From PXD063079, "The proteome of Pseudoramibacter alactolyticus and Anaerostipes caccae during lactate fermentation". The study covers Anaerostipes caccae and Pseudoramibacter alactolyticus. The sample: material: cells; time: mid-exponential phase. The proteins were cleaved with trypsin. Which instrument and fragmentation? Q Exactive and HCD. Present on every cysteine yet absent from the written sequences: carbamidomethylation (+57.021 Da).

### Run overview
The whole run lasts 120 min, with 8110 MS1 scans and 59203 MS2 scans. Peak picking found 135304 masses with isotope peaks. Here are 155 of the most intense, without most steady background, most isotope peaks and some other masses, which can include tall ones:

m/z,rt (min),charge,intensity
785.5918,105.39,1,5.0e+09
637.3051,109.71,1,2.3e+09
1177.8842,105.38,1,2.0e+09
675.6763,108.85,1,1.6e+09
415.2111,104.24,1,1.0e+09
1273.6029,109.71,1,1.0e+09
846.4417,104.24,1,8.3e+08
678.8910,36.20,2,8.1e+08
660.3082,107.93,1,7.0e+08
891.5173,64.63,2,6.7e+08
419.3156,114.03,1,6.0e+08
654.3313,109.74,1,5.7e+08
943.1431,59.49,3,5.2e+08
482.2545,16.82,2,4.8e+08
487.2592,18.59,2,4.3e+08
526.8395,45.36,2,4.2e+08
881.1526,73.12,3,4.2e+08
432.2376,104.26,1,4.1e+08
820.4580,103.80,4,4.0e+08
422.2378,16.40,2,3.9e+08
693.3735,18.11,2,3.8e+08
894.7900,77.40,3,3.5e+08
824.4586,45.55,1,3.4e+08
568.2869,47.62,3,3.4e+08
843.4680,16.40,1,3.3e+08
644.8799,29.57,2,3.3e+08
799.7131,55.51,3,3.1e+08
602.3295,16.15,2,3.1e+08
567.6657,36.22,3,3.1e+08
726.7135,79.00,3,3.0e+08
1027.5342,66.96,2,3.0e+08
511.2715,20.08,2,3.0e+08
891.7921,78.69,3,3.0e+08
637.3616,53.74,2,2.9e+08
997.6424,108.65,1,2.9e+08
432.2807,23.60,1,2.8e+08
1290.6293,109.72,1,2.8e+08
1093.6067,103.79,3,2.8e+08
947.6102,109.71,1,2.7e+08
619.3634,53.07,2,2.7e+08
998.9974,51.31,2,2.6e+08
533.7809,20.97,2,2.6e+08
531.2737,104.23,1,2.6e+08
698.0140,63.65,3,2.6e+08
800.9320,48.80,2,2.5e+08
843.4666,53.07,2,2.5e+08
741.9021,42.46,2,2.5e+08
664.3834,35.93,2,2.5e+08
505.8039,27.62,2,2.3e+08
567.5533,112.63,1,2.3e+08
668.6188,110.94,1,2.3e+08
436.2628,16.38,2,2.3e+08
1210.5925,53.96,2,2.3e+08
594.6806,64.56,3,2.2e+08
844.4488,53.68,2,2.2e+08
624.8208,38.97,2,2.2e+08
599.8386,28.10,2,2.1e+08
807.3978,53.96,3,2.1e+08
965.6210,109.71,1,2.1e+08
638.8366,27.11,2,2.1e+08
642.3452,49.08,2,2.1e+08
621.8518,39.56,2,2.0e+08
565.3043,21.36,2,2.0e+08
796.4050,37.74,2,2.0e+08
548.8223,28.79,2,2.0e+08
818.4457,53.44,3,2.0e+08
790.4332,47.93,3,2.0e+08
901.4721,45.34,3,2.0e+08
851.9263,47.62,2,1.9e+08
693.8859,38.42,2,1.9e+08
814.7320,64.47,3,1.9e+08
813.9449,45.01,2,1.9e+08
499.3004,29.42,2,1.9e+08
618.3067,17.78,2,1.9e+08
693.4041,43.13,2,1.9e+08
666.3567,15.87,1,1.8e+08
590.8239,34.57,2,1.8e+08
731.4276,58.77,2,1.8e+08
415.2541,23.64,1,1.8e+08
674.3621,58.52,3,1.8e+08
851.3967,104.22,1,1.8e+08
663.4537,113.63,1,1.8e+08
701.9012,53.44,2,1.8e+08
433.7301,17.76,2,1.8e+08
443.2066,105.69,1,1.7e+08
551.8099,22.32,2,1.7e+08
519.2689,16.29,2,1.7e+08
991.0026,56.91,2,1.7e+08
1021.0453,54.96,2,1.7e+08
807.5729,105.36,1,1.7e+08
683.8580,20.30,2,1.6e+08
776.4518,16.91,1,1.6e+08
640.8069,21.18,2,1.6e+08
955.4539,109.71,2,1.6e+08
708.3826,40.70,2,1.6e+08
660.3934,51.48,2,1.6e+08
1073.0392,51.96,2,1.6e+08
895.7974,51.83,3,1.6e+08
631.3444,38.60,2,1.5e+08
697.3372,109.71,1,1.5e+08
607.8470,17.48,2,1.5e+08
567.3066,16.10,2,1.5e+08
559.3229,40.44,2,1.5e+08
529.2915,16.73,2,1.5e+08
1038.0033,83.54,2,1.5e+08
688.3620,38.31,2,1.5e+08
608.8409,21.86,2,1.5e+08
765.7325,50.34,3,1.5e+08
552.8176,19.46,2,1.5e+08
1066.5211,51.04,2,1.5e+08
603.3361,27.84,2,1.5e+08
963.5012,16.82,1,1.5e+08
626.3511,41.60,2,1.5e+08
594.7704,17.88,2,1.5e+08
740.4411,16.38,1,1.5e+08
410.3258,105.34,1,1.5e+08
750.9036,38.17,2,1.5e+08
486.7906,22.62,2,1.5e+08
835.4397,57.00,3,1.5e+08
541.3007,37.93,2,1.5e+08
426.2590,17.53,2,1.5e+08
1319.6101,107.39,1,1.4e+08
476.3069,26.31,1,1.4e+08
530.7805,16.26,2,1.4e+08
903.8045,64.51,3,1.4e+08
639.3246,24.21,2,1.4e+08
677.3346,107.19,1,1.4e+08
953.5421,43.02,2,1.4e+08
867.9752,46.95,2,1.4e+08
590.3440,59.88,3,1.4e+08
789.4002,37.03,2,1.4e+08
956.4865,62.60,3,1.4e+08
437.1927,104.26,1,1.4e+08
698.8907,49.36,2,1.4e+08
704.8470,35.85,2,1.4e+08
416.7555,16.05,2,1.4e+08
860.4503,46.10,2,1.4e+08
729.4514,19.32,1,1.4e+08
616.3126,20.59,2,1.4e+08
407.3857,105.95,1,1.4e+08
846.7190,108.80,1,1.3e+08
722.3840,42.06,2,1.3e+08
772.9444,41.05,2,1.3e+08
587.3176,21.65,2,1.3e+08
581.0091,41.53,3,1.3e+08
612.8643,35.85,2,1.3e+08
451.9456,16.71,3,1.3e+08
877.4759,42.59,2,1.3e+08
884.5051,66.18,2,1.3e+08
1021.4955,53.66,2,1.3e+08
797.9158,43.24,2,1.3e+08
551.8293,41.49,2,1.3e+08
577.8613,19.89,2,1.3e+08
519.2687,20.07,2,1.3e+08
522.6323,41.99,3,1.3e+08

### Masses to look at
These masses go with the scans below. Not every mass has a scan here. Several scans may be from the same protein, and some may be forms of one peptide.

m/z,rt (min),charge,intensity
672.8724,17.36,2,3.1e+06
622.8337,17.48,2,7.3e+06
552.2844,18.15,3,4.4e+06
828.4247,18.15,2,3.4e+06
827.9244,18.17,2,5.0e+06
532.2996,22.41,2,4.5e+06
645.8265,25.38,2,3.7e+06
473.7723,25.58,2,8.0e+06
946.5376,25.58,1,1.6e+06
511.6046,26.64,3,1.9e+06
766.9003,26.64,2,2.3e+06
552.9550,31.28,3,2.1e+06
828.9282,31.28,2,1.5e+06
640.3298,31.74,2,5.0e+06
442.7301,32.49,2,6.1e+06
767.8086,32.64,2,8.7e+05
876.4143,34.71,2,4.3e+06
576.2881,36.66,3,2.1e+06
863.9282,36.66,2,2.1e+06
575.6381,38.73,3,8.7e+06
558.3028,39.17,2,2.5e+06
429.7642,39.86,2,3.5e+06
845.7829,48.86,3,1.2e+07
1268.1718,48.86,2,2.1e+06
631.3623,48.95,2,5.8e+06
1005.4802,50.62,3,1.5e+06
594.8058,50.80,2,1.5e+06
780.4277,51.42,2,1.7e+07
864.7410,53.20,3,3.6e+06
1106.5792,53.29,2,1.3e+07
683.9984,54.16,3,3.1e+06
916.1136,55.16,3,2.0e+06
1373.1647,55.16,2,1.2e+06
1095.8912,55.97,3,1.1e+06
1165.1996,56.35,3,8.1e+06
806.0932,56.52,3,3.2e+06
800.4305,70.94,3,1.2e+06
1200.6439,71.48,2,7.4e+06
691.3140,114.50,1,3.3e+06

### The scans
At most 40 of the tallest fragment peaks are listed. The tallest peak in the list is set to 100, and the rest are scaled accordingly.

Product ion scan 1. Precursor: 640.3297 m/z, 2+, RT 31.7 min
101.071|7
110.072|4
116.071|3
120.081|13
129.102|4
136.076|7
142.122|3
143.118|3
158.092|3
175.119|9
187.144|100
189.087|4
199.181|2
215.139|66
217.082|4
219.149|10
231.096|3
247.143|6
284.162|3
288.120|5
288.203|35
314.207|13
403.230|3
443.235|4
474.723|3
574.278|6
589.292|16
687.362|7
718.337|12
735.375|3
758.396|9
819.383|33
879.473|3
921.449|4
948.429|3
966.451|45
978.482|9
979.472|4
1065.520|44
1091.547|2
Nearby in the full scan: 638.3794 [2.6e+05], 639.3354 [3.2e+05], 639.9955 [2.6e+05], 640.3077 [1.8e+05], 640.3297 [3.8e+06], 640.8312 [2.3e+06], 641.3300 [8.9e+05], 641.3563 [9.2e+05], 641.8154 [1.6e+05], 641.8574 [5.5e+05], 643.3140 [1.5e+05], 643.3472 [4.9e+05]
Sequence: TIVFTEGEDLR [99%]
Protein: Phosphate acetyltransferase (pta, E6MEX0)
Peak identities: 187.144: a2, 215.139: b2, 966.451: y8, 1065.520: y9, 288.203: y2, 819.383: y7, 589.292: y5, 120.081: imm F, 314.207: b3, 718.337: y6, 219.149: int(VF-CO), 175.119: y1, 247.143: int(VF), 288.120: int(TEG), 158.092: y1-NH3, 474.723: y8-H2O(2+), 403.230: y3, 231.096: int(TE)

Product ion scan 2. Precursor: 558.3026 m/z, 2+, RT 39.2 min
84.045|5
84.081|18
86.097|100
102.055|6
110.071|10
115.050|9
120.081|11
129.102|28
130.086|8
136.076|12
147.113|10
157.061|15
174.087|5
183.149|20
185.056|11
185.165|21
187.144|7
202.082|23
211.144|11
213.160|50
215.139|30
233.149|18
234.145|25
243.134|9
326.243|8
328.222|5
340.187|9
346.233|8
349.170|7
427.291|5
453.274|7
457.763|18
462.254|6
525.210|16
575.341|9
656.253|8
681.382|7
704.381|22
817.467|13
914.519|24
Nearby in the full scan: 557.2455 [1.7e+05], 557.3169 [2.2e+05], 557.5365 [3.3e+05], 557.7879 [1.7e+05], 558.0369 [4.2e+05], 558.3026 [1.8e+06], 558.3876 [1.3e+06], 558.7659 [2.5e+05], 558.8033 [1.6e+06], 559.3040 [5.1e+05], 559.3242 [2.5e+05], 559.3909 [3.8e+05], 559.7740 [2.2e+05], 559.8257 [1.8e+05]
Sequence: SNPLELLDSK [99%]
Protein: Inosine 5-monophosphate dehydrogenase (HMP0721_0243, E6ME10)
Peak identities: 86.097: imm L/I, 215.139: int(LE-CO), 129.102: y1-H2O, 234.145: y2, 914.519: y8, 202.082: b2, 704.381: y6, 183.149: int(PL-CO), 457.763: y8(2+), 84.081: imm K-NH3, 817.467: y7, 185.056: b2-NH3, 211.144: int(PL), 147.113: y1, 575.341: y5, 340.187: int(PLE), 243.134: int(LE), 130.086: y1-NH3, 681.382: int(PLELLD), 349.170: y3, 462.254: y4, 102.055: imm E, 174.087: a2, 84.045: imm E-H2O

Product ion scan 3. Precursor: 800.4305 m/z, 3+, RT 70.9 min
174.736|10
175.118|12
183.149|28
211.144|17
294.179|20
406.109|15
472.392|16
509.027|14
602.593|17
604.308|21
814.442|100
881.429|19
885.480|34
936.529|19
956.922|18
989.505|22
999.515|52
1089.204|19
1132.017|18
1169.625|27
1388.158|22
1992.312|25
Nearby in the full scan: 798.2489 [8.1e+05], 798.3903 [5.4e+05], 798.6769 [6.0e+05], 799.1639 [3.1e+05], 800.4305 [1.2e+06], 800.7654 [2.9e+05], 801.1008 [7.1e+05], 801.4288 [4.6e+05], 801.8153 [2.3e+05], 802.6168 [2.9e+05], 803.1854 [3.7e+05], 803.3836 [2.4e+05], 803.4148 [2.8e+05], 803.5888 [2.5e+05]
Sequence: LGGFEAFGPILQGLNAPINDLSR [90%]
Protein: Phosphate acetyltransferase (pta, E6MEX0)
Peak identities: 814.442: y7, 999.515: y9, 885.480: y8, 183.149: int(PI-CO), 1169.625: y11, 989.505: b10, 604.308: y5, 211.144: int(PI), 175.118: y1

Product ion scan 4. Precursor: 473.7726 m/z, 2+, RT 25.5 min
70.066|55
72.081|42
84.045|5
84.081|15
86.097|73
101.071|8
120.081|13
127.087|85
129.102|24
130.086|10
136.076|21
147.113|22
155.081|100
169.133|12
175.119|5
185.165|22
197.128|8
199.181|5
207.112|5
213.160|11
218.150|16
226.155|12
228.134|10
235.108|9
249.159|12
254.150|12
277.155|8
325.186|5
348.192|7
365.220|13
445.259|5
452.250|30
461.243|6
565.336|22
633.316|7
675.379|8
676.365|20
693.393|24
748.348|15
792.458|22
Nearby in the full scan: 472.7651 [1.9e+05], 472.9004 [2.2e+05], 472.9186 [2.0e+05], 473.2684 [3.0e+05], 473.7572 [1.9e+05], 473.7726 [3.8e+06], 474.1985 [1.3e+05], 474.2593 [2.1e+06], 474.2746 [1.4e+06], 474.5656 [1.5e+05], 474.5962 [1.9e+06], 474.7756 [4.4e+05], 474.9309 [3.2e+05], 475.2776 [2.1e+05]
Sequence: GPVQISFAK [99%]
Protein: CRISPR-associated protein, Csd2 family (HMP0721_1579, E6MI46)
Peak identities: 155.081: b2, 127.087: a2, 86.097: imm L/I, 70.066: imm P, 72.081: imm V, 452.250: y4, 693.393: y6, 129.102: y1-H2O, 792.458: y7, 565.336: y5, 147.113: y1, 676.365: y6-NH3, 218.150: y2, 84.081: imm K-NH3, 120.081: imm F, 365.220: y3, 226.155: a3, 254.150: b3, 169.133: int(PV-CO), 130.086: y1-NH3, 228.134: int(VQ), 235.108: int(SF), 675.379: y6-H2O, 101.071: imm Q, 197.128: int(PV), 348.192: y3-NH3, 445.259: y8(2+), 325.186: int(PVQ), 84.045: imm Q-NH3, 207.112: int(SF-CO)

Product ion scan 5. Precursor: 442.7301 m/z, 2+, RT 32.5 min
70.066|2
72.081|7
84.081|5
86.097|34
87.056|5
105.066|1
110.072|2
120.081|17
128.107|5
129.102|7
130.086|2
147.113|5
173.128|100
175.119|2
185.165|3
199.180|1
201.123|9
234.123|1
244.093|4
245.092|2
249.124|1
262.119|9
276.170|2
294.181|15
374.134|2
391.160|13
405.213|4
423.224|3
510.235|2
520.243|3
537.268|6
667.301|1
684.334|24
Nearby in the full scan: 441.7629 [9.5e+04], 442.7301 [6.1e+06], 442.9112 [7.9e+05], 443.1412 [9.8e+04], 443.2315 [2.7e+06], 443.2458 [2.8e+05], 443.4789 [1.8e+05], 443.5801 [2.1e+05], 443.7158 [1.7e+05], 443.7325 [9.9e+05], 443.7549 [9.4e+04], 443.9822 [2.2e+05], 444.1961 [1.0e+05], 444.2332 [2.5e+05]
Sequence: SIFNEFK [99%]
Protein: Phosphate acetyltransferase (pta, E6MEX0)
Peak identities: 173.128: a2, 86.097: imm L/I, 684.334: y5, 120.081: imm F, 294.181: y2, 391.160: int(FNE), 201.123: b2, 262.119: int(FN), 129.102: y1-H2O, 537.268: y4, 87.056: imm N, 147.113: y1, 84.081: imm K-NH3, 405.213: y3-H2O, 244.093: int(NE), 423.224: y3, 520.243: y4-NH3, 130.086: y1-NH3, 276.170: y2-H2O, 234.123: int(FN-CO)

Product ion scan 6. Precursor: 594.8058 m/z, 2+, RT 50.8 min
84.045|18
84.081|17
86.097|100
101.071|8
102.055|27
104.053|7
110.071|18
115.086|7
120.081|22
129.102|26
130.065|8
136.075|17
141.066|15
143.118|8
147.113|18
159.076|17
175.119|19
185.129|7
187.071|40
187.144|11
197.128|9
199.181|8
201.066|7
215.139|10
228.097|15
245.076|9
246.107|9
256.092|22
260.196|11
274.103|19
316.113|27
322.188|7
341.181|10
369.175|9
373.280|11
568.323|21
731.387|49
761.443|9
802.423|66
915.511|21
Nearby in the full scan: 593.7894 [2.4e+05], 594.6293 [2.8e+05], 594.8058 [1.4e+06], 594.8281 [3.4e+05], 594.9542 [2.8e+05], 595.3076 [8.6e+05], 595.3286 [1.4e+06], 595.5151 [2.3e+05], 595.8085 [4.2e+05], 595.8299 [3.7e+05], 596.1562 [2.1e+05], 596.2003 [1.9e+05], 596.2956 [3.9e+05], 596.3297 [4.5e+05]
Sequence: DGTLAYFVFR [99%]
Protein: Inosine 5-monophosphate dehydrogenase (HMP0721_0243, E6ME10)
Peak identities: 86.097: imm L/I, 802.423: y6, 731.387: y5, 256.092: b3-H2O, 120.081: imm F, 568.323: y4, 915.511: y7, 274.103: b3, 175.119: y1, 159.076: int(GT), 136.075: imm Y, 141.066: int(GT-H2O), 187.144: int(TL-CO), 215.139: int(TL), 197.128: int(TL-H2O), 246.107: a3, 369.175: b4-H2O, 322.188: y2, 185.129: int(LA)

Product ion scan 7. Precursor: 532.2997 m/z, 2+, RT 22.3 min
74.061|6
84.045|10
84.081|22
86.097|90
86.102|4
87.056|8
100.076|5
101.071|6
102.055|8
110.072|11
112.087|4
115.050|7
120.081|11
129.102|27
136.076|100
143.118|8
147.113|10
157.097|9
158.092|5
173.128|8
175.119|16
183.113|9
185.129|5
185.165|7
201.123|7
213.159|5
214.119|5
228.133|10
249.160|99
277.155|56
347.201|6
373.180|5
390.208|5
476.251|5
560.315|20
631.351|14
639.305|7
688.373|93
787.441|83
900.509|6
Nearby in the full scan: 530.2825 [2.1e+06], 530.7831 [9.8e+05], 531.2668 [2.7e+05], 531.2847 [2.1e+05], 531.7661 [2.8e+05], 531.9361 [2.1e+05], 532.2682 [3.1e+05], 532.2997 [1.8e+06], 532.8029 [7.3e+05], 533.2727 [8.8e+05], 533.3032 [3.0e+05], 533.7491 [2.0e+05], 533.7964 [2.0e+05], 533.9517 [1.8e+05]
Sequence: YLVGAGINTR [99%]
Protein: Inosine 5-monophosphate dehydrogenase (HMP0721_0243, E6ME10)
Peak identities: 136.076: imm Y, 249.160: a2, 688.373: y7, 86.097: imm L/I, 787.441: y8, 277.155: b2, 129.102: int(VG-CO), 560.315: y5, 175.119: y1, 631.351: y6, 228.133: int(IN), 157.097: int(VG), 87.056: imm N, 185.165: int(LV-CO), 74.061: imm T, 213.159: int(LV), 158.092: y1-NH3, 390.208: y3, 373.180: y3-NH3, 112.087: imm R-NH3

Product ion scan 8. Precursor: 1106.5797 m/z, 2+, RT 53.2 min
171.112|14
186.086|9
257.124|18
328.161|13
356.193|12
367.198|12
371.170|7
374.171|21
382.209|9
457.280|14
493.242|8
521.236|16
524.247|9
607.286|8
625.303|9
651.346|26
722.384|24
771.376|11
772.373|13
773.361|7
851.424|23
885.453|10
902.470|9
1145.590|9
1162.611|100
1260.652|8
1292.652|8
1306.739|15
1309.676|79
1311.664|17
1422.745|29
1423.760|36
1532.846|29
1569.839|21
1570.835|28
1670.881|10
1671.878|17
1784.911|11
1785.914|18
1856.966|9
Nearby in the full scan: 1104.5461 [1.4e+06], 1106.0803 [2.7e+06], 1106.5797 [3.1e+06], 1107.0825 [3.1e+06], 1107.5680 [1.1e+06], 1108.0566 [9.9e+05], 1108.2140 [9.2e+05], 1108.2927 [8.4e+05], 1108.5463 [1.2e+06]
Sequence: VAGQANTFIFPTIEAGNLGYK selected as M+1 [99%]
Protein: Phosphate acetyltransferase (pta, E6MEX0)
Peak identities: 1162.611: y11, 1309.676: y12, 1423.760: y13 isotope, 1422.745: y13, 1570.835: y14 isotope, 651.346: y6, 722.384: y7, 851.424: y8, 1569.839: y14, 257.124: int(AGQ), 1785.914: y16 isotope, 1671.878: y15 isotope, 171.112: b2, 772.373: b8-H2O isotope, 328.161: int(AGQA), 367.198: y3, 356.193: b4, 1784.911: y16, 771.376: b8-H2O, 885.453: b9-NH3, 1670.881: y15, 186.086: int(GQ), 524.247: b6-NH3, 1145.590: y11-NH3, 902.470: b9, 1292.652: y12-NH3, 371.170: int(GQAN)

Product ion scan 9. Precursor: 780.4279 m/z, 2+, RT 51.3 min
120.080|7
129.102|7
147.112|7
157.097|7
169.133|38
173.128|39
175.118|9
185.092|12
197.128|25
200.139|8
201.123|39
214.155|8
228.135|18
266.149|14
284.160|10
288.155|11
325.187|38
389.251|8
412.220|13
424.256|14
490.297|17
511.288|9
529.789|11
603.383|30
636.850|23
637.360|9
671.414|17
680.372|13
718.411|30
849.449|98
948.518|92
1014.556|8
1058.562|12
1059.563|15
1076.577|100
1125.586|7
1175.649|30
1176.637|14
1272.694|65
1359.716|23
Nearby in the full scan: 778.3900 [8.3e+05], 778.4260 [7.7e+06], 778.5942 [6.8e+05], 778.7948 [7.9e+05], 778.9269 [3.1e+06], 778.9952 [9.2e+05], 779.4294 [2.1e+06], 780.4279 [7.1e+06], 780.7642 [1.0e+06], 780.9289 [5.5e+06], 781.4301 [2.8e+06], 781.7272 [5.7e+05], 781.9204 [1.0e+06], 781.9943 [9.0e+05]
Sequence: SLSPVQVMDLTITR [99%]
Protein: CRISPR-associated protein, Csd2 family (HMP0721_1579, E6MI46)
Peak identities: 1076.577: y9, 849.449: y7, 948.518: y8, 1272.694: y11, 173.128: a2, 201.123: b2, 169.133: int(PV-CO), 325.187: int(PVQ), 1175.649: y10, 603.383: y5, 718.411: y6, 197.128: int(PV), 1359.716: y12, 636.850: y11(2+), 228.135: int(VQ), 490.297: y4, 1059.563: y9-NH3, 266.149: int(SPV-H2O), 424.256: int(PVQV), 412.220: int(SPVQ), 680.372: y12(2+), 1058.562: y9-H2O, 185.092: int(SP), 288.155: b3, 529.789: y9-H2O(2+), 284.160: int(SPV), 175.118: y1, 389.251: y3, 200.139: int(VQ-CO), 157.097: int(SP-CO)

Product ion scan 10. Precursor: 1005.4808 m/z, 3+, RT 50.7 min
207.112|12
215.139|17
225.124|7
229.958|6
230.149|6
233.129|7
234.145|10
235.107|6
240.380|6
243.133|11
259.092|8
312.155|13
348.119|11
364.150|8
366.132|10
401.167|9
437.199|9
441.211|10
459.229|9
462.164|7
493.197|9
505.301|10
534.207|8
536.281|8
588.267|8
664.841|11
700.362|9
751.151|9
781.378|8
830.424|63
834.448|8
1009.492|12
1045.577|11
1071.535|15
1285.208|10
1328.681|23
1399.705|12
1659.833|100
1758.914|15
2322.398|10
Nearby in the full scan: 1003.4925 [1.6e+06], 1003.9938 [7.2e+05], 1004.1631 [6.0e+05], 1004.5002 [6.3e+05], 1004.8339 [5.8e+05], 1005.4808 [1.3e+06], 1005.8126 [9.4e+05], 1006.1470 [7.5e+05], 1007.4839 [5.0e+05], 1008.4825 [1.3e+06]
Sequence: ELSFEEGVDSYVPYAGSLHDNVTGTLSK [90%]
Protein: Inosine 5-monophosphate dehydrogenase (HMP0721_0243, E6ME10)
Peak identities: 1659.833: y16, 830.424: y16(2+), 1328.681: y13, 215.139: a2, 1071.535: y10, 1758.914: y17, 312.155: b3-H2O, 207.112: int(SF-CO), 1399.705: y14, 348.119: int(DSY-H2O), 664.841: y13(2+), 243.133: b2, 234.145: y2, 505.301: y5, 366.132: int(DSY), 459.229: b4-H2O, 700.362: y14(2+), 401.167: int(EGVD), 536.281: y10(2+), 588.267: b5-H2O, 364.150: int(SFE), 259.092: int(EE), 225.124: b2-H2O, 235.107: int(SF)

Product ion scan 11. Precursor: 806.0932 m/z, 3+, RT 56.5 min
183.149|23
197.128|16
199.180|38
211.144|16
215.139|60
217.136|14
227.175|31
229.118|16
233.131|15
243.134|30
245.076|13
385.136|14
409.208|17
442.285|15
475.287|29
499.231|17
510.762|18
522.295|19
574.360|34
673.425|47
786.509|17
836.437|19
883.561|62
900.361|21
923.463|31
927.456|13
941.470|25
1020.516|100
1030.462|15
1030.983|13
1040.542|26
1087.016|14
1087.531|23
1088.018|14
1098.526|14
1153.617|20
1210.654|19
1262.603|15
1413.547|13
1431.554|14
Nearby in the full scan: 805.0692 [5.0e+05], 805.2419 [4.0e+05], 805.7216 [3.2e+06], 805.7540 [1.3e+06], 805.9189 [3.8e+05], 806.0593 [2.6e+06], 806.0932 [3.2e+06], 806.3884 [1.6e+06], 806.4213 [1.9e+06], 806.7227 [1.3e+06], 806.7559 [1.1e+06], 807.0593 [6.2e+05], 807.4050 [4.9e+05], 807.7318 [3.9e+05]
Sequence: LIVFEHDSVLGNAPSWQLFDK selected as M+1 [90%]
Protein: CRISPR-associated protein, Csd2 family (HMP0721_1579, E6MI46)
Peak identities: 1020.516: y8, 199.180: a2, 923.463: y7, 227.175: b2, 1040.542: b9, 941.470: b8, 1153.617: b10, 1210.654: b11, 836.437: y6, 522.295: y4, 510.762: y8(2+), 499.231: int(PSWQ), 409.208: y3, 1262.603: y11

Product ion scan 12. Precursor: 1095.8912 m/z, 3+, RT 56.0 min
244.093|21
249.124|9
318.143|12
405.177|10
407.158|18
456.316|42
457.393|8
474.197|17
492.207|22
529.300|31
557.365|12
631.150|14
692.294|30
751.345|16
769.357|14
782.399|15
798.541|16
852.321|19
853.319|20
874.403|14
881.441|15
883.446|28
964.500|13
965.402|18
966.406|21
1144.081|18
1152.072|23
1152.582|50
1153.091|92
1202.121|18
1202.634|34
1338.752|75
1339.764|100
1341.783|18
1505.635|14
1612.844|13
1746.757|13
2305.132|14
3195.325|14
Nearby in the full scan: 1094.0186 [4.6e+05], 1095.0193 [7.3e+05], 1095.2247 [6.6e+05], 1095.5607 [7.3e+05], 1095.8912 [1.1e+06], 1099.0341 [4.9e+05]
Sequence: TFNEYLLVPGYSSAECIPDNVDLKTPLVK selected as M+3 [45%]; else TFNEYLLVPGYSSAECIPDN(deam)VDLKTPLVK selected as M+2 [45%]
Protein: Inosine 5-monophosphate dehydrogenase (HMP0721_0243, E6ME10)
Peak identities for the first candidate: 1339.764: y12 isotope, 1153.091: y21(2+) 2nd isotope, 1338.752: y12, 1152.582: y21(2+) isotope, 456.316: y4, 1152.072: y21(2+), 492.207: b4, 407.158: int(NEY), 474.197: b4-H2O, 798.541: y7, 881.441: b7, 557.365: y5, 318.143: int(PGY), 405.177: int(PGYS), 249.124: b2

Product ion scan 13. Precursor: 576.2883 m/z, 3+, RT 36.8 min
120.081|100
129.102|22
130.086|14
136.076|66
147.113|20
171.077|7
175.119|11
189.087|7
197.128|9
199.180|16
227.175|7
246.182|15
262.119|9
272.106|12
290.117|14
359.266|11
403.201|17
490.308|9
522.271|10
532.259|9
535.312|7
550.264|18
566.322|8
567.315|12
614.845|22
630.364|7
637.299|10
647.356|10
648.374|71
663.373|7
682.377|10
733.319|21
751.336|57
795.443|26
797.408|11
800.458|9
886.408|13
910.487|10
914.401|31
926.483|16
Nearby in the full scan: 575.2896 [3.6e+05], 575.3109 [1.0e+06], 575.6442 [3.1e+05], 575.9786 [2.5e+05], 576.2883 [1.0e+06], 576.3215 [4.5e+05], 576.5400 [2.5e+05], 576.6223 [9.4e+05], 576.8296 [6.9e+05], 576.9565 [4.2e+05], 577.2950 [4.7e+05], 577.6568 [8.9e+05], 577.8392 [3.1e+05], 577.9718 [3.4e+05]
Sequence: ESLTHSNYFGTMLVK [90%]
Protein: Phosphate acetyltransferase (pta, E6MEX0)
Peak identities: 120.081: imm F, 648.374: y6, 136.076: imm Y, 751.336: b7-H2O, 914.401: b8-H2O, 795.443: y7, 129.102: y1-H2O, 147.113: y1, 550.264: b5-H2O, 403.201: int(GTML), 246.182: y2, 290.117: int(GTM), 130.086: y1-NH3, 272.106: int(GTM-H2O), 359.266: y3, 637.299: b6-H2O, 490.308: y4, 630.364: y6-H2O, 189.087: a2

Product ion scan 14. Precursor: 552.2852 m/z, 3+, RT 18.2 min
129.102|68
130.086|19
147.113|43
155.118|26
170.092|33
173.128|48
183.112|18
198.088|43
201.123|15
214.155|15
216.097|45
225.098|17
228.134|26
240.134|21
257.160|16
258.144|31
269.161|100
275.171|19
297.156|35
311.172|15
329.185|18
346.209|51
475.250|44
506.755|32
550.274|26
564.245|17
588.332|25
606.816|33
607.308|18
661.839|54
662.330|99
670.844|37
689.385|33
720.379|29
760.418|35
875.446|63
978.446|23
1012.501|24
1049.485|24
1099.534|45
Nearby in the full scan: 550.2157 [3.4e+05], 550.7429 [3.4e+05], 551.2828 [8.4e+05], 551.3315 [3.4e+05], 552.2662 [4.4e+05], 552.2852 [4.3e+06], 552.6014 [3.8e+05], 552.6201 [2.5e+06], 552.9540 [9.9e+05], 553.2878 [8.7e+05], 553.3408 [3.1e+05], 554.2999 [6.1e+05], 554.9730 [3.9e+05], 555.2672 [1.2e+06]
Sequence: GGTVQLSHDATIEAQK [99%]
Protein: Phosphate acetyltransferase (pta, E6MEX0)
Peak identities: 662.330: y12-NH3(2+), 129.102: y1-H2O, 875.446: y8, 661.839: y12-H2O(2+), 346.209: y3, 173.128: int(TV-CO), 1099.534: y10, 216.097: b3, 475.250: y4, 198.088: b3-H2O, 147.113: y1, 670.844: y12(2+), 760.418: y7, 297.156: b4-H2O, 606.816: y11(2+), 689.385: y6, 506.755: y9(2+), 258.144: y2-NH3, 720.379: y13(2+), 228.134: int(VQ), 550.274: y10(2+), 588.332: y5, 1049.485: b11-H2O, 1012.501: y9, 275.171: y2, 130.086: y1-NH3, 329.185: y3-NH3, 183.112: int(TV-H2O), 225.098: int(SH), 257.160: y2-H2O, 201.123: int(TV)

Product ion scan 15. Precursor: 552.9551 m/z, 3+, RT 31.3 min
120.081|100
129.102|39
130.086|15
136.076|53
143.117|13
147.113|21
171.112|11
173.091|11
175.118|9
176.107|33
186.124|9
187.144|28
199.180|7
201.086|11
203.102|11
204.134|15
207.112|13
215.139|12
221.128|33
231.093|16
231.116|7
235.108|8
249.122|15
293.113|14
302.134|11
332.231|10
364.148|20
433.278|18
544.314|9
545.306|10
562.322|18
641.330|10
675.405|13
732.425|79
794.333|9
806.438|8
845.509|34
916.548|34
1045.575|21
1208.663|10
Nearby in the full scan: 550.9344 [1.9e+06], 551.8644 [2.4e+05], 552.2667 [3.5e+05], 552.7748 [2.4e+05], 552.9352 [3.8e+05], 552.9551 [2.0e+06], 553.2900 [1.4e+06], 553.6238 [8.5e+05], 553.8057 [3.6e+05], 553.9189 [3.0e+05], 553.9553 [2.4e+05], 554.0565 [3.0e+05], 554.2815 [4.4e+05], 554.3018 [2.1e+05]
Sequence: FTEAYEALGLETGKK [98%]
Protein: CRISPR-associated protein, Csd2 family (HMP0721_1579, E6MI46)
Peak identities: 120.081: imm F, 732.425: y7, 136.076: imm Y, 129.102: y1-H2O, 916.548: y9, 845.509: y8, 221.128: a2, 147.113: y1, 364.148: int(EAY), 433.278: y4, 562.322: y5, 130.086: y1-NH3, 249.122: b2, 293.113: int(YE), 675.405: y6, 207.112: int(AY-CO), 143.117: int(LG-CO), 302.134: int(TEA), 171.112: int(LG), 173.091: int(EA-CO), 201.086: int(EA), 1208.663: y11, 332.231: y3, 794.333: b7-H2O, 186.124: int(GK), 544.314: y5-H2O, 235.108: int(AY), 231.116: b2-H2O

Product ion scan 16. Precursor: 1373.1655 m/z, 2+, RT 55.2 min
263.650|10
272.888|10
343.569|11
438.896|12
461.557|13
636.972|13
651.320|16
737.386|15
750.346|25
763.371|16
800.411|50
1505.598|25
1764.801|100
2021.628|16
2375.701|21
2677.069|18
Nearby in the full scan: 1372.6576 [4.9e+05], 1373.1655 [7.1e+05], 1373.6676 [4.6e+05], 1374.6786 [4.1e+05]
Sequence: TFNEYLLVPGYSSAECIPDNVDLK selected as M+1 [60%]
Protein: Inosine 5-monophosphate dehydrogenase (HMP0721_0243, E6ME10), if the peptide is right
Peak identities: 1764.801: y16, 800.411: y7, 750.346: b6-H2O

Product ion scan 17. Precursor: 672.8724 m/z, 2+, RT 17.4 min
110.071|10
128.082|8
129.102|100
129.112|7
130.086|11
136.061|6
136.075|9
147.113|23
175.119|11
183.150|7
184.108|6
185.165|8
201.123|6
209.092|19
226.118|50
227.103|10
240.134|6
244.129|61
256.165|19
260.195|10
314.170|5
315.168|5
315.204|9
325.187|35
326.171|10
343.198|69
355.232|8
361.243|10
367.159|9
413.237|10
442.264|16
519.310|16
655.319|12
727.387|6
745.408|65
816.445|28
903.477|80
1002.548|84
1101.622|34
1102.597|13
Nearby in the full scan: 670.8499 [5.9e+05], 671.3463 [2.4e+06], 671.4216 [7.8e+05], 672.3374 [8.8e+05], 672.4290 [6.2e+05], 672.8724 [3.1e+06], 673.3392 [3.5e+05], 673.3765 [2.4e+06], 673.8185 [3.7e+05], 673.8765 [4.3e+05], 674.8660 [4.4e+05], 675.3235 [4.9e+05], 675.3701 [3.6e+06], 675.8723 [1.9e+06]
Sequence: DKVVSAPEGTTLK [99%]
Protein: Inosine 5-monophosphate dehydrogenase (HMP0721_0243, E6ME10)
Peak identities: 129.102: y1-H2O, 1002.548: y10, 903.477: y9, 343.198: b3, 745.408: y7, 244.129: b2, 226.118: b2-H2O, 325.187: b3-H2O, 1101.622: y11, 816.445: y8, 147.113: y1, 519.310: y5, 442.264: b4, 130.086: y1-NH3, 361.243: y3, 260.195: y2, 326.171: b3-NH3, 227.103: b2-NH3, 315.204: a3

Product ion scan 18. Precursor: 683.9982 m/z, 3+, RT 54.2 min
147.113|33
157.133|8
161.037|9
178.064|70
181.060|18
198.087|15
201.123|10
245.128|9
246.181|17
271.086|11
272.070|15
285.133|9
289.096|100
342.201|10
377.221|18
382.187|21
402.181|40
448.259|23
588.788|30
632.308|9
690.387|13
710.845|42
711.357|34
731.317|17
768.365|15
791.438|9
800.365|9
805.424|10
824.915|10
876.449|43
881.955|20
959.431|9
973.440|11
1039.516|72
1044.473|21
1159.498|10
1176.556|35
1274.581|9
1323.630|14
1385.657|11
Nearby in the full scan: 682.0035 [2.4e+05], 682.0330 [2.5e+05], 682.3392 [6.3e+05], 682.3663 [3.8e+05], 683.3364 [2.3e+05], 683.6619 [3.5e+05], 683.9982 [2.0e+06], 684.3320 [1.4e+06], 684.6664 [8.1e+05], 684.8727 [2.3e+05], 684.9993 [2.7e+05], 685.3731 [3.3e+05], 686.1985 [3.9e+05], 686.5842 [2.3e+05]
Sequence: CQIIDPFHYADIEAMVK [99%]
Protein: Phosphate acetyltransferase (pta, E6MEX0)
Peak identities: 289.096: b2, 1039.516: y9, 876.449: y8, 710.845: y12(2+), 402.181: b3, 1176.556: y10, 147.113: y1, 588.788: y10(2+), 448.259: y4, 382.187: int(PFH), 377.221: y3, 246.181: y2, 731.317: int(PFHYAD), 768.365: y13(2+), 272.070: b2-NH3, 1323.630: y11, 690.387: y6, 271.086: b2-H2O, 805.424: y7, 342.201: int(IID), 824.915: y14(2+), 285.133: int(FH), 245.128: int(PF)

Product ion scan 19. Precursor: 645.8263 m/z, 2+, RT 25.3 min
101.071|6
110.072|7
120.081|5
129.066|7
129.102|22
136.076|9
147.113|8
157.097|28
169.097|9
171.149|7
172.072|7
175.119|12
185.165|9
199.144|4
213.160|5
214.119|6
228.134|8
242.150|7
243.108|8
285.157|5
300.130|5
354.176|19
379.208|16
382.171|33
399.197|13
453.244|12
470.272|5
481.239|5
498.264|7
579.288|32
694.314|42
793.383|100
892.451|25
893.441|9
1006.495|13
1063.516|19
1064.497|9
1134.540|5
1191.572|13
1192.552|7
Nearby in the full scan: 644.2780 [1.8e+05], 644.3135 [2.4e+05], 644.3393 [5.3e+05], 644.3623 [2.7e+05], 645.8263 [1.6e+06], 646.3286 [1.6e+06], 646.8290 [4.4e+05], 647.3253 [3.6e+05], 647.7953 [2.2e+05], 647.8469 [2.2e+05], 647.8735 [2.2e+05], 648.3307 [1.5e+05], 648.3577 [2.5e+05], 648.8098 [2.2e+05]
Sequence: VGAGNVVDAEGFR [99%]
Protein: Inosine 5-monophosphate dehydrogenase (HMP0721_0243, E6ME10)
Peak identities: 793.383: y7, 694.314: y6, 382.171: b5-NH3, 579.288: y5, 157.097: b2, 892.451: y8, 129.102: a2, 1063.516: y10, 379.208: y3, 1006.495: y9, 399.197: b5, 1191.572: y12, 175.119: y1, 243.108: int(AGN), 228.134: b3, 172.072: int(GN), 129.066: int(GA), 498.264: b6, 171.149: int(VV-CO), 214.119: int(NV), 101.071: int(GA-CO), 481.239: b6-NH3, 120.081: imm F, 470.272: a6, 300.130: int(GAGN), 285.157: b4, 199.144: int(VV)

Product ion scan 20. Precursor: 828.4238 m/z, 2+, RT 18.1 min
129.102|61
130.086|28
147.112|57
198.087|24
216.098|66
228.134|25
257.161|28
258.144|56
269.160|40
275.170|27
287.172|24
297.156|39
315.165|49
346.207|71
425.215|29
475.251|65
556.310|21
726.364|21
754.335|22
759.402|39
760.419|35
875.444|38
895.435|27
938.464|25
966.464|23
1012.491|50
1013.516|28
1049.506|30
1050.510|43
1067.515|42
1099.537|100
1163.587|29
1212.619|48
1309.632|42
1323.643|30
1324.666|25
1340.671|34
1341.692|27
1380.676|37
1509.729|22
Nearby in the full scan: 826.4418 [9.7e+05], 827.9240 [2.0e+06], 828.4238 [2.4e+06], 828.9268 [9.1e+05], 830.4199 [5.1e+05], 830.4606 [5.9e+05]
Sequence: GGTVQLSHDATIEAQK selected as M+1 [99%]
Protein: Phosphate acetyltransferase (pta, E6MEX0)
Peak identities: 1099.537: y10, 346.207: y3, 216.098: b3, 475.251: y4, 129.102: y1-H2O, 147.112: y1, 258.144: y2-NH3, 315.165: b4, 1212.619: y11, 1050.510: b11-H2O isotope, 1067.515: b11, 1309.632: b13, 297.156: b4-H2O, 875.444: y8, 1380.676: b14, 760.419: y7, 1340.671: y12, 1323.643: y12-NH3, 1049.506: b11-H2O, 425.215: b5-H2O, 257.161: y2-H2O, 130.086: y1-NH3, 275.170: y2, 895.435: b9, 228.134: int(VQ), 938.464: a10, 287.172: a4, 198.087: b3-H2O, 966.464: b10, 556.310: b6

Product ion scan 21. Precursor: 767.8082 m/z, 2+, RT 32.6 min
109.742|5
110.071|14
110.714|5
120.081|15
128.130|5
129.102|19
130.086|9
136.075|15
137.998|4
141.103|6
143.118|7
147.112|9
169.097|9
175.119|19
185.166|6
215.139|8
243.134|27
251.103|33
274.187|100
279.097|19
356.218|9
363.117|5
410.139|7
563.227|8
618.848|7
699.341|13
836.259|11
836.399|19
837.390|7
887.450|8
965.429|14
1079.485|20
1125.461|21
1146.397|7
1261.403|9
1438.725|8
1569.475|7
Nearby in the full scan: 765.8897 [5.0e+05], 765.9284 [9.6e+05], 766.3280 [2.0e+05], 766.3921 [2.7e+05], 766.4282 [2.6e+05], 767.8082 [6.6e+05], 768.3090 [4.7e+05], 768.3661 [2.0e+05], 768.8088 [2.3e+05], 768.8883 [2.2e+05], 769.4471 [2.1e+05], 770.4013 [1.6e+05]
Sequence: DYMCEHYFDVR [99%]
Protein: CRISPR-associated protein, Csd2 family (HMP0721_1579, E6MI46)
Peak identities: 274.187: y2, 251.103: a2, 1125.461: y8, 175.119: y1, 836.399: y6, 279.097: b2, 136.075: imm Y, 120.081: imm F, 110.071: imm H, 965.429: y7, 699.341: y5, 836.259: b6, 1261.403: b9, 1146.397: b8, 410.139: b3

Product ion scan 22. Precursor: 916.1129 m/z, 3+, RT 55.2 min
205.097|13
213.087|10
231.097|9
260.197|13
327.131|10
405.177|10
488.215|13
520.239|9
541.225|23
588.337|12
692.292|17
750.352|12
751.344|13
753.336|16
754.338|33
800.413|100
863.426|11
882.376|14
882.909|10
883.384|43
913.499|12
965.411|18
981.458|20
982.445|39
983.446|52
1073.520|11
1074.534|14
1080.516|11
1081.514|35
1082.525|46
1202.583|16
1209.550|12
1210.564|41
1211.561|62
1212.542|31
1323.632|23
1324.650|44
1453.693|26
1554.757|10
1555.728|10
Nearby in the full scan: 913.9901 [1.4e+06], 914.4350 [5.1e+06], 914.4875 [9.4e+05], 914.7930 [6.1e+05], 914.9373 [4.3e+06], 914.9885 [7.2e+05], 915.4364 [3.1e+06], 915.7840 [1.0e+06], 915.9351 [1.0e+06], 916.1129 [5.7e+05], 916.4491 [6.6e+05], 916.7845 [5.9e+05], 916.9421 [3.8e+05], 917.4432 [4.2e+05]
Sequence: TFNEYLLVPGYSSAECIPDNVDLK selected as M+2 [90%]
Protein: Inosine 5-monophosphate dehydrogenase (HMP0721_0243, E6ME10)
Peak identities: 800.413: y7, 1453.693: b13-H2O, 541.225: int(PDNVD), 1202.583: y10, 260.197: y2, 588.337: y5, 913.499: y8, 750.352: b6-H2O, 1073.520: y9, 863.426: b7-H2O, 882.909: y16(2+), 405.177: int(PGYS), 327.131: int(PDN), 520.239: int(NEYL)

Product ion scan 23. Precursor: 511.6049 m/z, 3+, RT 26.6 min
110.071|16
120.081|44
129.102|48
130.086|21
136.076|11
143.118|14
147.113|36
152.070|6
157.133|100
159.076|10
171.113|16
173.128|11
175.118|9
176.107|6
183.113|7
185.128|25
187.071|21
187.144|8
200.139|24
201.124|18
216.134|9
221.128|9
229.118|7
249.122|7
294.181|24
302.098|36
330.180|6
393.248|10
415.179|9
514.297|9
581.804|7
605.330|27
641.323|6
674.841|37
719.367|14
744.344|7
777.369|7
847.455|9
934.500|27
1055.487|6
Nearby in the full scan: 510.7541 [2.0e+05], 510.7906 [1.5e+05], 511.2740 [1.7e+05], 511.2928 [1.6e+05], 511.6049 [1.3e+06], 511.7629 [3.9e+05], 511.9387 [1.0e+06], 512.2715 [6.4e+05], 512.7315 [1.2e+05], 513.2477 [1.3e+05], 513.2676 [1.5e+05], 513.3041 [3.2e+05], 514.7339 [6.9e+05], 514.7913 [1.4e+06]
Sequence: ALGEDISKNPDVFK [99%]
Protein: Cna protein B-type domain protein (HMP0721_0591, E6MF08)
Peak identities: 157.133: a2, 129.102: y1-H2O, 120.081: imm F, 674.841: y12(2+), 302.098: int(GED), 147.113: y1, 934.500: y8, 605.330: y5, 185.128: b2, 294.181: y2, 187.071: int(GE), 130.086: y1-NH3, 201.124: int(IS), 171.113: int(LG), 719.367: y6, 143.118: int(LG-CO), 173.128: int(IS-CO), 159.076: int(GE-CO), 393.248: y3, 415.179: int(LGED), 216.134: int(SK), 183.113: int(IS-H2O), 581.804: y10(2+), 229.118: int(DI), 330.180: int(SKN)

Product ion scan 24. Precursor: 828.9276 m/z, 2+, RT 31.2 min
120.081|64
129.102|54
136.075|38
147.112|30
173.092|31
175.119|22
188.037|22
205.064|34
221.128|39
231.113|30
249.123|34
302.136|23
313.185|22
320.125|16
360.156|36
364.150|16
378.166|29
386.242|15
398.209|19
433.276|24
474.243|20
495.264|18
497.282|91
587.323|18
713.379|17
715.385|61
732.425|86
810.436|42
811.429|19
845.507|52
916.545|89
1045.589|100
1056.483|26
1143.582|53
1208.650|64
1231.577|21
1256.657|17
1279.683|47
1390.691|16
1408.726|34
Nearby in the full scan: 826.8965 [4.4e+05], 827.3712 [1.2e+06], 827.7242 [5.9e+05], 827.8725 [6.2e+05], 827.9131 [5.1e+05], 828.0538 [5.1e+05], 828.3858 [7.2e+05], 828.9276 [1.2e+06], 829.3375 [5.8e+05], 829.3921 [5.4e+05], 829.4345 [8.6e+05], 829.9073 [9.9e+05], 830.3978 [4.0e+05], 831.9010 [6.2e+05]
Same neutral mass as scan 15, in a different charge state and at about the same time. The peaks in common include that scan's b2, y1, y4, y7, y8, y9 and y11.
Sequence: FTEAYEALGLETGKK [99%]
Protein: CRISPR-associated protein, Csd2 family (HMP0721_1579, E6MI46)
Peak identities: 1045.589: y10, 916.545: y9, 732.425: y7, 1208.650: y11, 120.081: imm F, 129.102: y1-H2O, 845.507: y8, 1279.683: y12, 221.128: a2, 136.075: imm Y, 360.156: b3-H2O, 249.123: b2, 1408.726: y13, 147.112: y1, 231.113: b2-H2O, 378.166: b3, 433.276: y4, 302.136: int(TEA), 364.150: int(EAY)

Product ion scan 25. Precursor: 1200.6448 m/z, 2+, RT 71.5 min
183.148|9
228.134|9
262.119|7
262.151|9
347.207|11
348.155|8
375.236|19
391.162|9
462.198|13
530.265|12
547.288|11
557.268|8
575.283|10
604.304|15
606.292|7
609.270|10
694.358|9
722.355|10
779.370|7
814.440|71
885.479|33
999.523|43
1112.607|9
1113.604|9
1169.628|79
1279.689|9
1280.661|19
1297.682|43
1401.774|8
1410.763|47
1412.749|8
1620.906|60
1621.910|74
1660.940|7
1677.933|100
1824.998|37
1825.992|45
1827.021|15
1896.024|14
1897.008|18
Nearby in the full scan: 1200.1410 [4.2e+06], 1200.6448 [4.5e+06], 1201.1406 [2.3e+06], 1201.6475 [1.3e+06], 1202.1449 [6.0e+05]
Sequence: LGGFEAFGPILQGLNAPINDLSR selected as M+1 [99%]
Protein: Phosphate acetyltransferase (pta, E6MEX0)
Peak identities: 1677.933: y16, 1169.628: y11, 1621.910: y15 isotope, 814.440: y7, 1620.906: y15, 1410.763: y13, 1825.992: y17 isotope, 1297.682: y12, 999.523: y9, 1824.998: y17, 885.479: y8, 1280.661: y12-NH3, 375.236: y3, 604.304: y5, 1896.024: y18, 547.288: a6, 575.283: b6, 722.355: b7, 1113.604: y10 isotope, 391.162: int(GGFE), 694.358: a7, 228.134: b3, 262.151: y2, 1112.607: y10, 1279.689: y12-H2O, 557.268: b6-H2O, 348.155: int(FEA), 779.370: b8, 262.119: int(GGF)

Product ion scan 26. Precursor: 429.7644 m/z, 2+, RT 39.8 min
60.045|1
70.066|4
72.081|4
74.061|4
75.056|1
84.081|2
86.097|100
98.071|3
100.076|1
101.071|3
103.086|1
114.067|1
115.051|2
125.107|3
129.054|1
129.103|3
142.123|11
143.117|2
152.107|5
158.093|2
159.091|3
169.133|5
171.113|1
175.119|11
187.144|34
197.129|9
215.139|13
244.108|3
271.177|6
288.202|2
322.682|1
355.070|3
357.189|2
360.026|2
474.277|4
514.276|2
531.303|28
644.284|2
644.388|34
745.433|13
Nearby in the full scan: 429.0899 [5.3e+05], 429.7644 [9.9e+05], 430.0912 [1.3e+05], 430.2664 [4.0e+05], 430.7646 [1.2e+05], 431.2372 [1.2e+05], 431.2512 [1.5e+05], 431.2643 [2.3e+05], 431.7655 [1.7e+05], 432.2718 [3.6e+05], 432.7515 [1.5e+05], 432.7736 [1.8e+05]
Sequence: LTLGWIR [99%]
Protein: Inosine 5-monophosphate dehydrogenase (HMP0721_0243, E6ME10)
Peak identities: 86.097: imm L/I, 187.144: a2, 644.388: y5, 531.303: y4, 745.433: y6, 215.139: b2, 175.119: y1, 197.129: b2-H2O, 271.177: y2-NH3, 474.277: y3, 74.061: imm T, 159.091: imm W, 244.108: int(GW), 357.189: int(LGW), 288.202: y2, 514.276: y4-NH3, 143.117: int(LG-CO), 158.093: y1-NH3, 171.113: int(LG)

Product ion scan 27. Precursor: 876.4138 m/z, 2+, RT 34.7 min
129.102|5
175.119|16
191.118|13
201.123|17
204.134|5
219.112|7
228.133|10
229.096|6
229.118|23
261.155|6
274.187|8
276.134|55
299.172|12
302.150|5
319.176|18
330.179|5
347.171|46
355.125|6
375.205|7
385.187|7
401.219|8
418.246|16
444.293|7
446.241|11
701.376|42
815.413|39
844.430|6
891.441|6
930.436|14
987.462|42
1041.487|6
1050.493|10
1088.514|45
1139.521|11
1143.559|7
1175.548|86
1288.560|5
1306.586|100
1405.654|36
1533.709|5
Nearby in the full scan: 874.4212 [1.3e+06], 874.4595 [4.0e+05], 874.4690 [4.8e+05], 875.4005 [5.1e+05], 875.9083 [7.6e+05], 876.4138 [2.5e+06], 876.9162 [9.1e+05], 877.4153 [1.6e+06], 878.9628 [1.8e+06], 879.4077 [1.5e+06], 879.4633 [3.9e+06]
Sequence: AFGAVMSTGDNPCGIVR [99%]
Protein: CRISPR-associated protein, Csd2 family (HMP0721_1579, E6MI46)
Peak identities: 1306.586: y12, 1175.548: y11, 276.134: b3, 347.171: b4, 1088.514: y10, 701.376: y6, 987.462: y9, 815.413: y7, 1405.654: y13, 319.176: a4, 175.119: y1, 418.246: a5, 930.436: y8, 191.118: a2, 446.241: b5, 228.133: int(GAV), 274.187: y2, 375.205: int(FGAV), 219.112: b2, 444.293: y4, 1533.709: y15

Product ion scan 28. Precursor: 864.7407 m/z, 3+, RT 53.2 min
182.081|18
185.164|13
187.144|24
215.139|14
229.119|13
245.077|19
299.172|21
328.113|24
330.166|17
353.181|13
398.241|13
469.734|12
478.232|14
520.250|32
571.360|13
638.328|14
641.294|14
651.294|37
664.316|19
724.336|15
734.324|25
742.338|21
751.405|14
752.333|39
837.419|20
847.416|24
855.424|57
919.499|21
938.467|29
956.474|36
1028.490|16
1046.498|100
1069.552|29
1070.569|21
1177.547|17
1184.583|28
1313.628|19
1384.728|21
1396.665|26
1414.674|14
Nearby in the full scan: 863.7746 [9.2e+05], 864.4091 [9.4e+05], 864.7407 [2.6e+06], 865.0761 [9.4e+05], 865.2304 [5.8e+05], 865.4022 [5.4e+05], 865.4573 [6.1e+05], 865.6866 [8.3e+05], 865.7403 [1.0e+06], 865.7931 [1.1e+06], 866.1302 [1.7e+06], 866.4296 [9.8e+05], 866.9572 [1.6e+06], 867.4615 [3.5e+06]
Sequence: KFSDYTITIDETMPEGVHMTIY selected as M+1 [99%]
Protein: CRISPR-associated protein, Csd2 family (HMP0721_1579, E6MI46)
Peak identities: 1046.498: y9, 855.424: b7, 651.294: int(PEGVHM), 956.474: b8, 520.250: int(PEGVH), 1069.552: b9, 938.467: b8-H2O, 1184.583: b10, 1396.665: b12-H2O, 187.144: int(TI-CO), 742.338: b6, 837.419: b7-H2O, 245.077: int(DE), 1313.628: b11, 664.316: y5, 182.081: y1, 1177.547: y10, 330.166: int(TID), 1028.490: y9-H2O, 724.336: b6-H2O, 641.294: b5, 215.139: int(TI), 478.232: b4, 1414.674: b12, 229.119: int(ID), 469.734: b8-H2O(2+)

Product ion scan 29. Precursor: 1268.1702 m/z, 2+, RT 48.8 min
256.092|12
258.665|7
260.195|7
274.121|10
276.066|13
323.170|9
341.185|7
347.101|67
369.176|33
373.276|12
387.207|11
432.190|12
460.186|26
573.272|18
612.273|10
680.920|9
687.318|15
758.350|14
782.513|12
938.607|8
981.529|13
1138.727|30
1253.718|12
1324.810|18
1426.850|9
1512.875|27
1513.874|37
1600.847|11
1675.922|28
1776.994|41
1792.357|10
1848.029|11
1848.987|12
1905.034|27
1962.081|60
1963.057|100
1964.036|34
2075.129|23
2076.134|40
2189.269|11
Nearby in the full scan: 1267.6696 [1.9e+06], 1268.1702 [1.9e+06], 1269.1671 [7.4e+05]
Sequence: ADCLLGGATYSTADTVRPALQLIK selected as M+1 [99%]
Protein: Phosphate acetyltransferase (pta, E6MEX0)
Peak identities: 347.101: b3, 1962.081: y19, 1776.994: y16, 2076.134: y20 isotope, 1513.874: y14 isotope, 1138.727: y10, 1675.922: y15, 1512.875: y14, 1905.034: y18, 460.186: b4, 2075.129: y20, 573.272: b5, 1324.810: y12, 687.318: b7, 758.350: b8, 981.529: y19(2+), 276.066: int(DC), 373.276: y3, 432.190: a4, 782.513: y7, 1848.029: y17, 387.207: int(CLL), 612.273: b6-H2O, 274.121: int(CL), 938.607: y8, 260.195: y2

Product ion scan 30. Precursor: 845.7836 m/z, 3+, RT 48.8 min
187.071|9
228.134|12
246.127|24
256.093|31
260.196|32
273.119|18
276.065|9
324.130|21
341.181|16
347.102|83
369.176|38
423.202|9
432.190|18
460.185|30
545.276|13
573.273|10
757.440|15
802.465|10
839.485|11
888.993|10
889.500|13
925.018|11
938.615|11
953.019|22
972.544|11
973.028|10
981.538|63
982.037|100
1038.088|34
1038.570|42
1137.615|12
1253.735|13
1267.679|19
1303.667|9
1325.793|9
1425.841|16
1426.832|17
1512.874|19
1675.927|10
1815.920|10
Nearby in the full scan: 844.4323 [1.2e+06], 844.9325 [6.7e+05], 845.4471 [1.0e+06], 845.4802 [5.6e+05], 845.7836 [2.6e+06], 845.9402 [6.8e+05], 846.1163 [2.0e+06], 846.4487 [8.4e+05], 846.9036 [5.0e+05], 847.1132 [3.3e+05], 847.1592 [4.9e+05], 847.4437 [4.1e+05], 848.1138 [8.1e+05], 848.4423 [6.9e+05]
Sequence: ADCLLGGATYSTADTVRPALQLIK selected as M+1 [99%]
Protein: Phosphate acetyltransferase (pta, E6MEX0)
Peak identities: 982.037: y19(2+) isotope, 347.102: b3, 981.538: y19(2+), 1038.088: y20(2+), 260.196: y2, 460.185: b4, 953.019: y18(2+), 1512.874: y14, 432.190: a4, 1425.841: y13, 889.500: y16(2+) isotope, 545.276: a5, 228.134: int(LGG), 938.615: y8, 888.993: y16(2+), 973.028: y19-NH3(2+), 1675.927: y15, 573.273: b5, 187.071: b2, 276.065: int(DC)

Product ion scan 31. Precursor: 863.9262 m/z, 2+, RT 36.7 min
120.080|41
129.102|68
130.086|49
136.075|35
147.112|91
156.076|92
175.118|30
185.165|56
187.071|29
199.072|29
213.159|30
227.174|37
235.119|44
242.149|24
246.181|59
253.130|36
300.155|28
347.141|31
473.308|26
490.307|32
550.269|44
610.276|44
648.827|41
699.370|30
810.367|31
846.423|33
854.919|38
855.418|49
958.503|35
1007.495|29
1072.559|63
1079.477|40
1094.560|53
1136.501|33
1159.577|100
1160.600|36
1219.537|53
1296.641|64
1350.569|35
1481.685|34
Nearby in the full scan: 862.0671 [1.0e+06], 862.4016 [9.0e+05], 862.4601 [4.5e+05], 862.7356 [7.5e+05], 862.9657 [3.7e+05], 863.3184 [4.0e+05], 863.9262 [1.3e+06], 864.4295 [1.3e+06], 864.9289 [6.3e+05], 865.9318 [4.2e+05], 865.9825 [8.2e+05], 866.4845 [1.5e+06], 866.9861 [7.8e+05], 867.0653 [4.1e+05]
The same neutral mass as scan 13, in a different charge state and at about the same time. Shared peaks include that scan's y1, y2 and y4.
Sequence: ESLTHSNYFGTMLVK [99%]
Protein: Phosphate acetyltransferase (pta, E6MEX0)
Peak identities: 1159.577: y10, 147.112: y1, 129.102: y1-H2O, 1296.641: y11, 1072.559: y9, 246.181: y2, 185.165: int(LV-CO), 1219.537: b11-H2O, 855.418: prec-NH3(2+), 130.086: y1-NH3, 610.276: b11-H2O(2+), 550.269: b5-H2O, 648.827: y11(2+), 120.080: imm F, 1079.477: b9, 854.919: prec-H2O(2+), 1350.569: b12-H2O, 958.503: y8, 136.075: imm Y, 1481.685: b13, 1136.501: b10, 490.307: y4, 213.159: int(LV), 199.072: b2-H2O

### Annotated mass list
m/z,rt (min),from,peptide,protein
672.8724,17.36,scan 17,DKVVSAPEGTTLK,Inosine 5-monophosphate dehydrogenase (E6ME10)
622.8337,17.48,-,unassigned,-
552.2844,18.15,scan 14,GGTVQLSHDATIEAQK,pta
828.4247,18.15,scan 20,GGTVQLSHDATIEAQK selected as M+1,pta
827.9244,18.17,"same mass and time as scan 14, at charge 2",GGTVQLSHDATIEAQK,pta
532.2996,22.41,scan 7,YLVGAGINTR,Inosine 5-monophosphate dehydrogenase (E6ME10)
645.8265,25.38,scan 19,VGAGNVVDAEGFR,Inosine 5-monophosphate dehydrogenase (E6ME10)
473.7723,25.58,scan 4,GPVQISFAK,"CRISPR-associated protein, Csd2 family (E6MI46)"
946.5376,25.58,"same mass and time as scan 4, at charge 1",GPVQISFAK,"CRISPR-associated protein, Csd2 family (E6MI46)"
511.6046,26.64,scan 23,ALGEDISKNPDVFK,Cna protein B-type domain protein (E6MF08)
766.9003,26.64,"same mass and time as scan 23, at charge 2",ALGEDISKNPDVFK,Cna protein B-type domain protein (E6MF08)
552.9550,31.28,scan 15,FTEAYEALGLETGKK,"CRISPR-associated protein, Csd2 family (E6MI46)"
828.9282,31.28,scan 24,FTEAYEALGLETGKK,"CRISPR-associated protein, Csd2 family (E6MI46)"
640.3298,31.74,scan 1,TIVFTEGEDLR,pta
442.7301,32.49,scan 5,SIFNEFK,pta
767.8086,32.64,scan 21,DYMCEHYFDVR,"CRISPR-associated protein, Csd2 family (E6MI46)"
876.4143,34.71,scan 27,AFGAVMSTGDNPCGIVR,"CRISPR-associated protein, Csd2 family (E6MI46)"
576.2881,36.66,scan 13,ESLTHSNYFGTMLVK,pta
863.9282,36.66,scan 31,ESLTHSNYFGTMLVK,pta
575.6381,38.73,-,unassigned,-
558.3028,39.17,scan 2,SNPLELLDSK,Inosine 5-monophosphate dehydrogenase (E6ME10)
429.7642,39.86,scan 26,LTLGWIR,Inosine 5-monophosphate dehydrogenase (E6ME10)
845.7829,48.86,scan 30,ADCLLGGATYSTADTVRPALQLIK selected as M+1,pta
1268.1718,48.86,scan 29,ADCLLGGATYSTADTVRPALQLIK selected as M+1,pta
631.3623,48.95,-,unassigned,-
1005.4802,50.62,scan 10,ELSFEEGVDSYVPYAGSLHDNVTGTLSK,Inosine 5-monophosphate dehydrogenase (E6ME10)
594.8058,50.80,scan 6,DGTLAYFVFR,Inosine 5-monophosphate dehydrogenase (E6ME10)
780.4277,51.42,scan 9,SLSPVQVMDLTITR,"CRISPR-associated protein, Csd2 family (E6MI46)"
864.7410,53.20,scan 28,KFSDYTITIDETMPEGVHMTIY selected as M+1,"CRISPR-associated protein, Csd2 family (E6MI46)"
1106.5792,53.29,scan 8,VAGQANTFIFPTIEAGNLGYK selected as M+1,pta
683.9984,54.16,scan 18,CQIIDPFHYADIEAMVK,pta
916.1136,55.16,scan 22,TFNEYLLVPGYSSAECIPDNVDLK selected as M+2,Inosine 5-monophosphate dehydrogenase (E6ME10)
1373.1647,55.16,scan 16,TFNEYLLVPGYSSAECIPDNVDLK selected as M+1 (uncertain),"Inosine 5-monophosphate dehydrogenase (E6ME10), if the peptide is right"
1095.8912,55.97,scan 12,TFNEYLLVPGYSSAECIPDNVDLKTPLVK selected as M+3 (uncertain),Inosine 5-monophosphate dehydrogenase (E6ME10)
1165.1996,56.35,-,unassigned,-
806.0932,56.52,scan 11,LIVFEHDSVLGNAPSWQLFDK selected as M+1,"CRISPR-associated protein, Csd2 family (E6MI46)"
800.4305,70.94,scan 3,LGGFEAFGPILQGLNAPINDLSR,pta
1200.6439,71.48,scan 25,LGGFEAFGPILQGLNAPINDLSR selected as M+1,pta
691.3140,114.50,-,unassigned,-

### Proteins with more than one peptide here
- Scans 1, 3, 5, 8, 13, 14, 18, 20, 25, 29, 30 and 31: 8 peptides of Phosphate acetyltransferase (pta, E6MEX0). These scans cover residues 2-8, 17-27, 66-82, 99-113, 117-140, 225-240, 271-291 and 296-318 of its 336 residues.
- Scans 2, 6, 7, 10, 12, 17, 19, 22 and 26: 9 peptides of Inosine 5-monophosphate dehydrogenase (HMP0721_0243, E6ME10). These scans cover residues 11-39, 171-183, 203-212, 220-229, 232-241, 272-278, 287-299 and 426-453 of its 502 residues. Scan 16 may belong here too.
- Scans 4, 9, 11, 15, 21, 24, 27 and 28: 7 peptides of CRISPR-associated protein, Csd2 family (HMP0721_1579, E6MI46). These scans cover residues 78-92, 106-156, 233-253 and 266-287 of its 287 residues.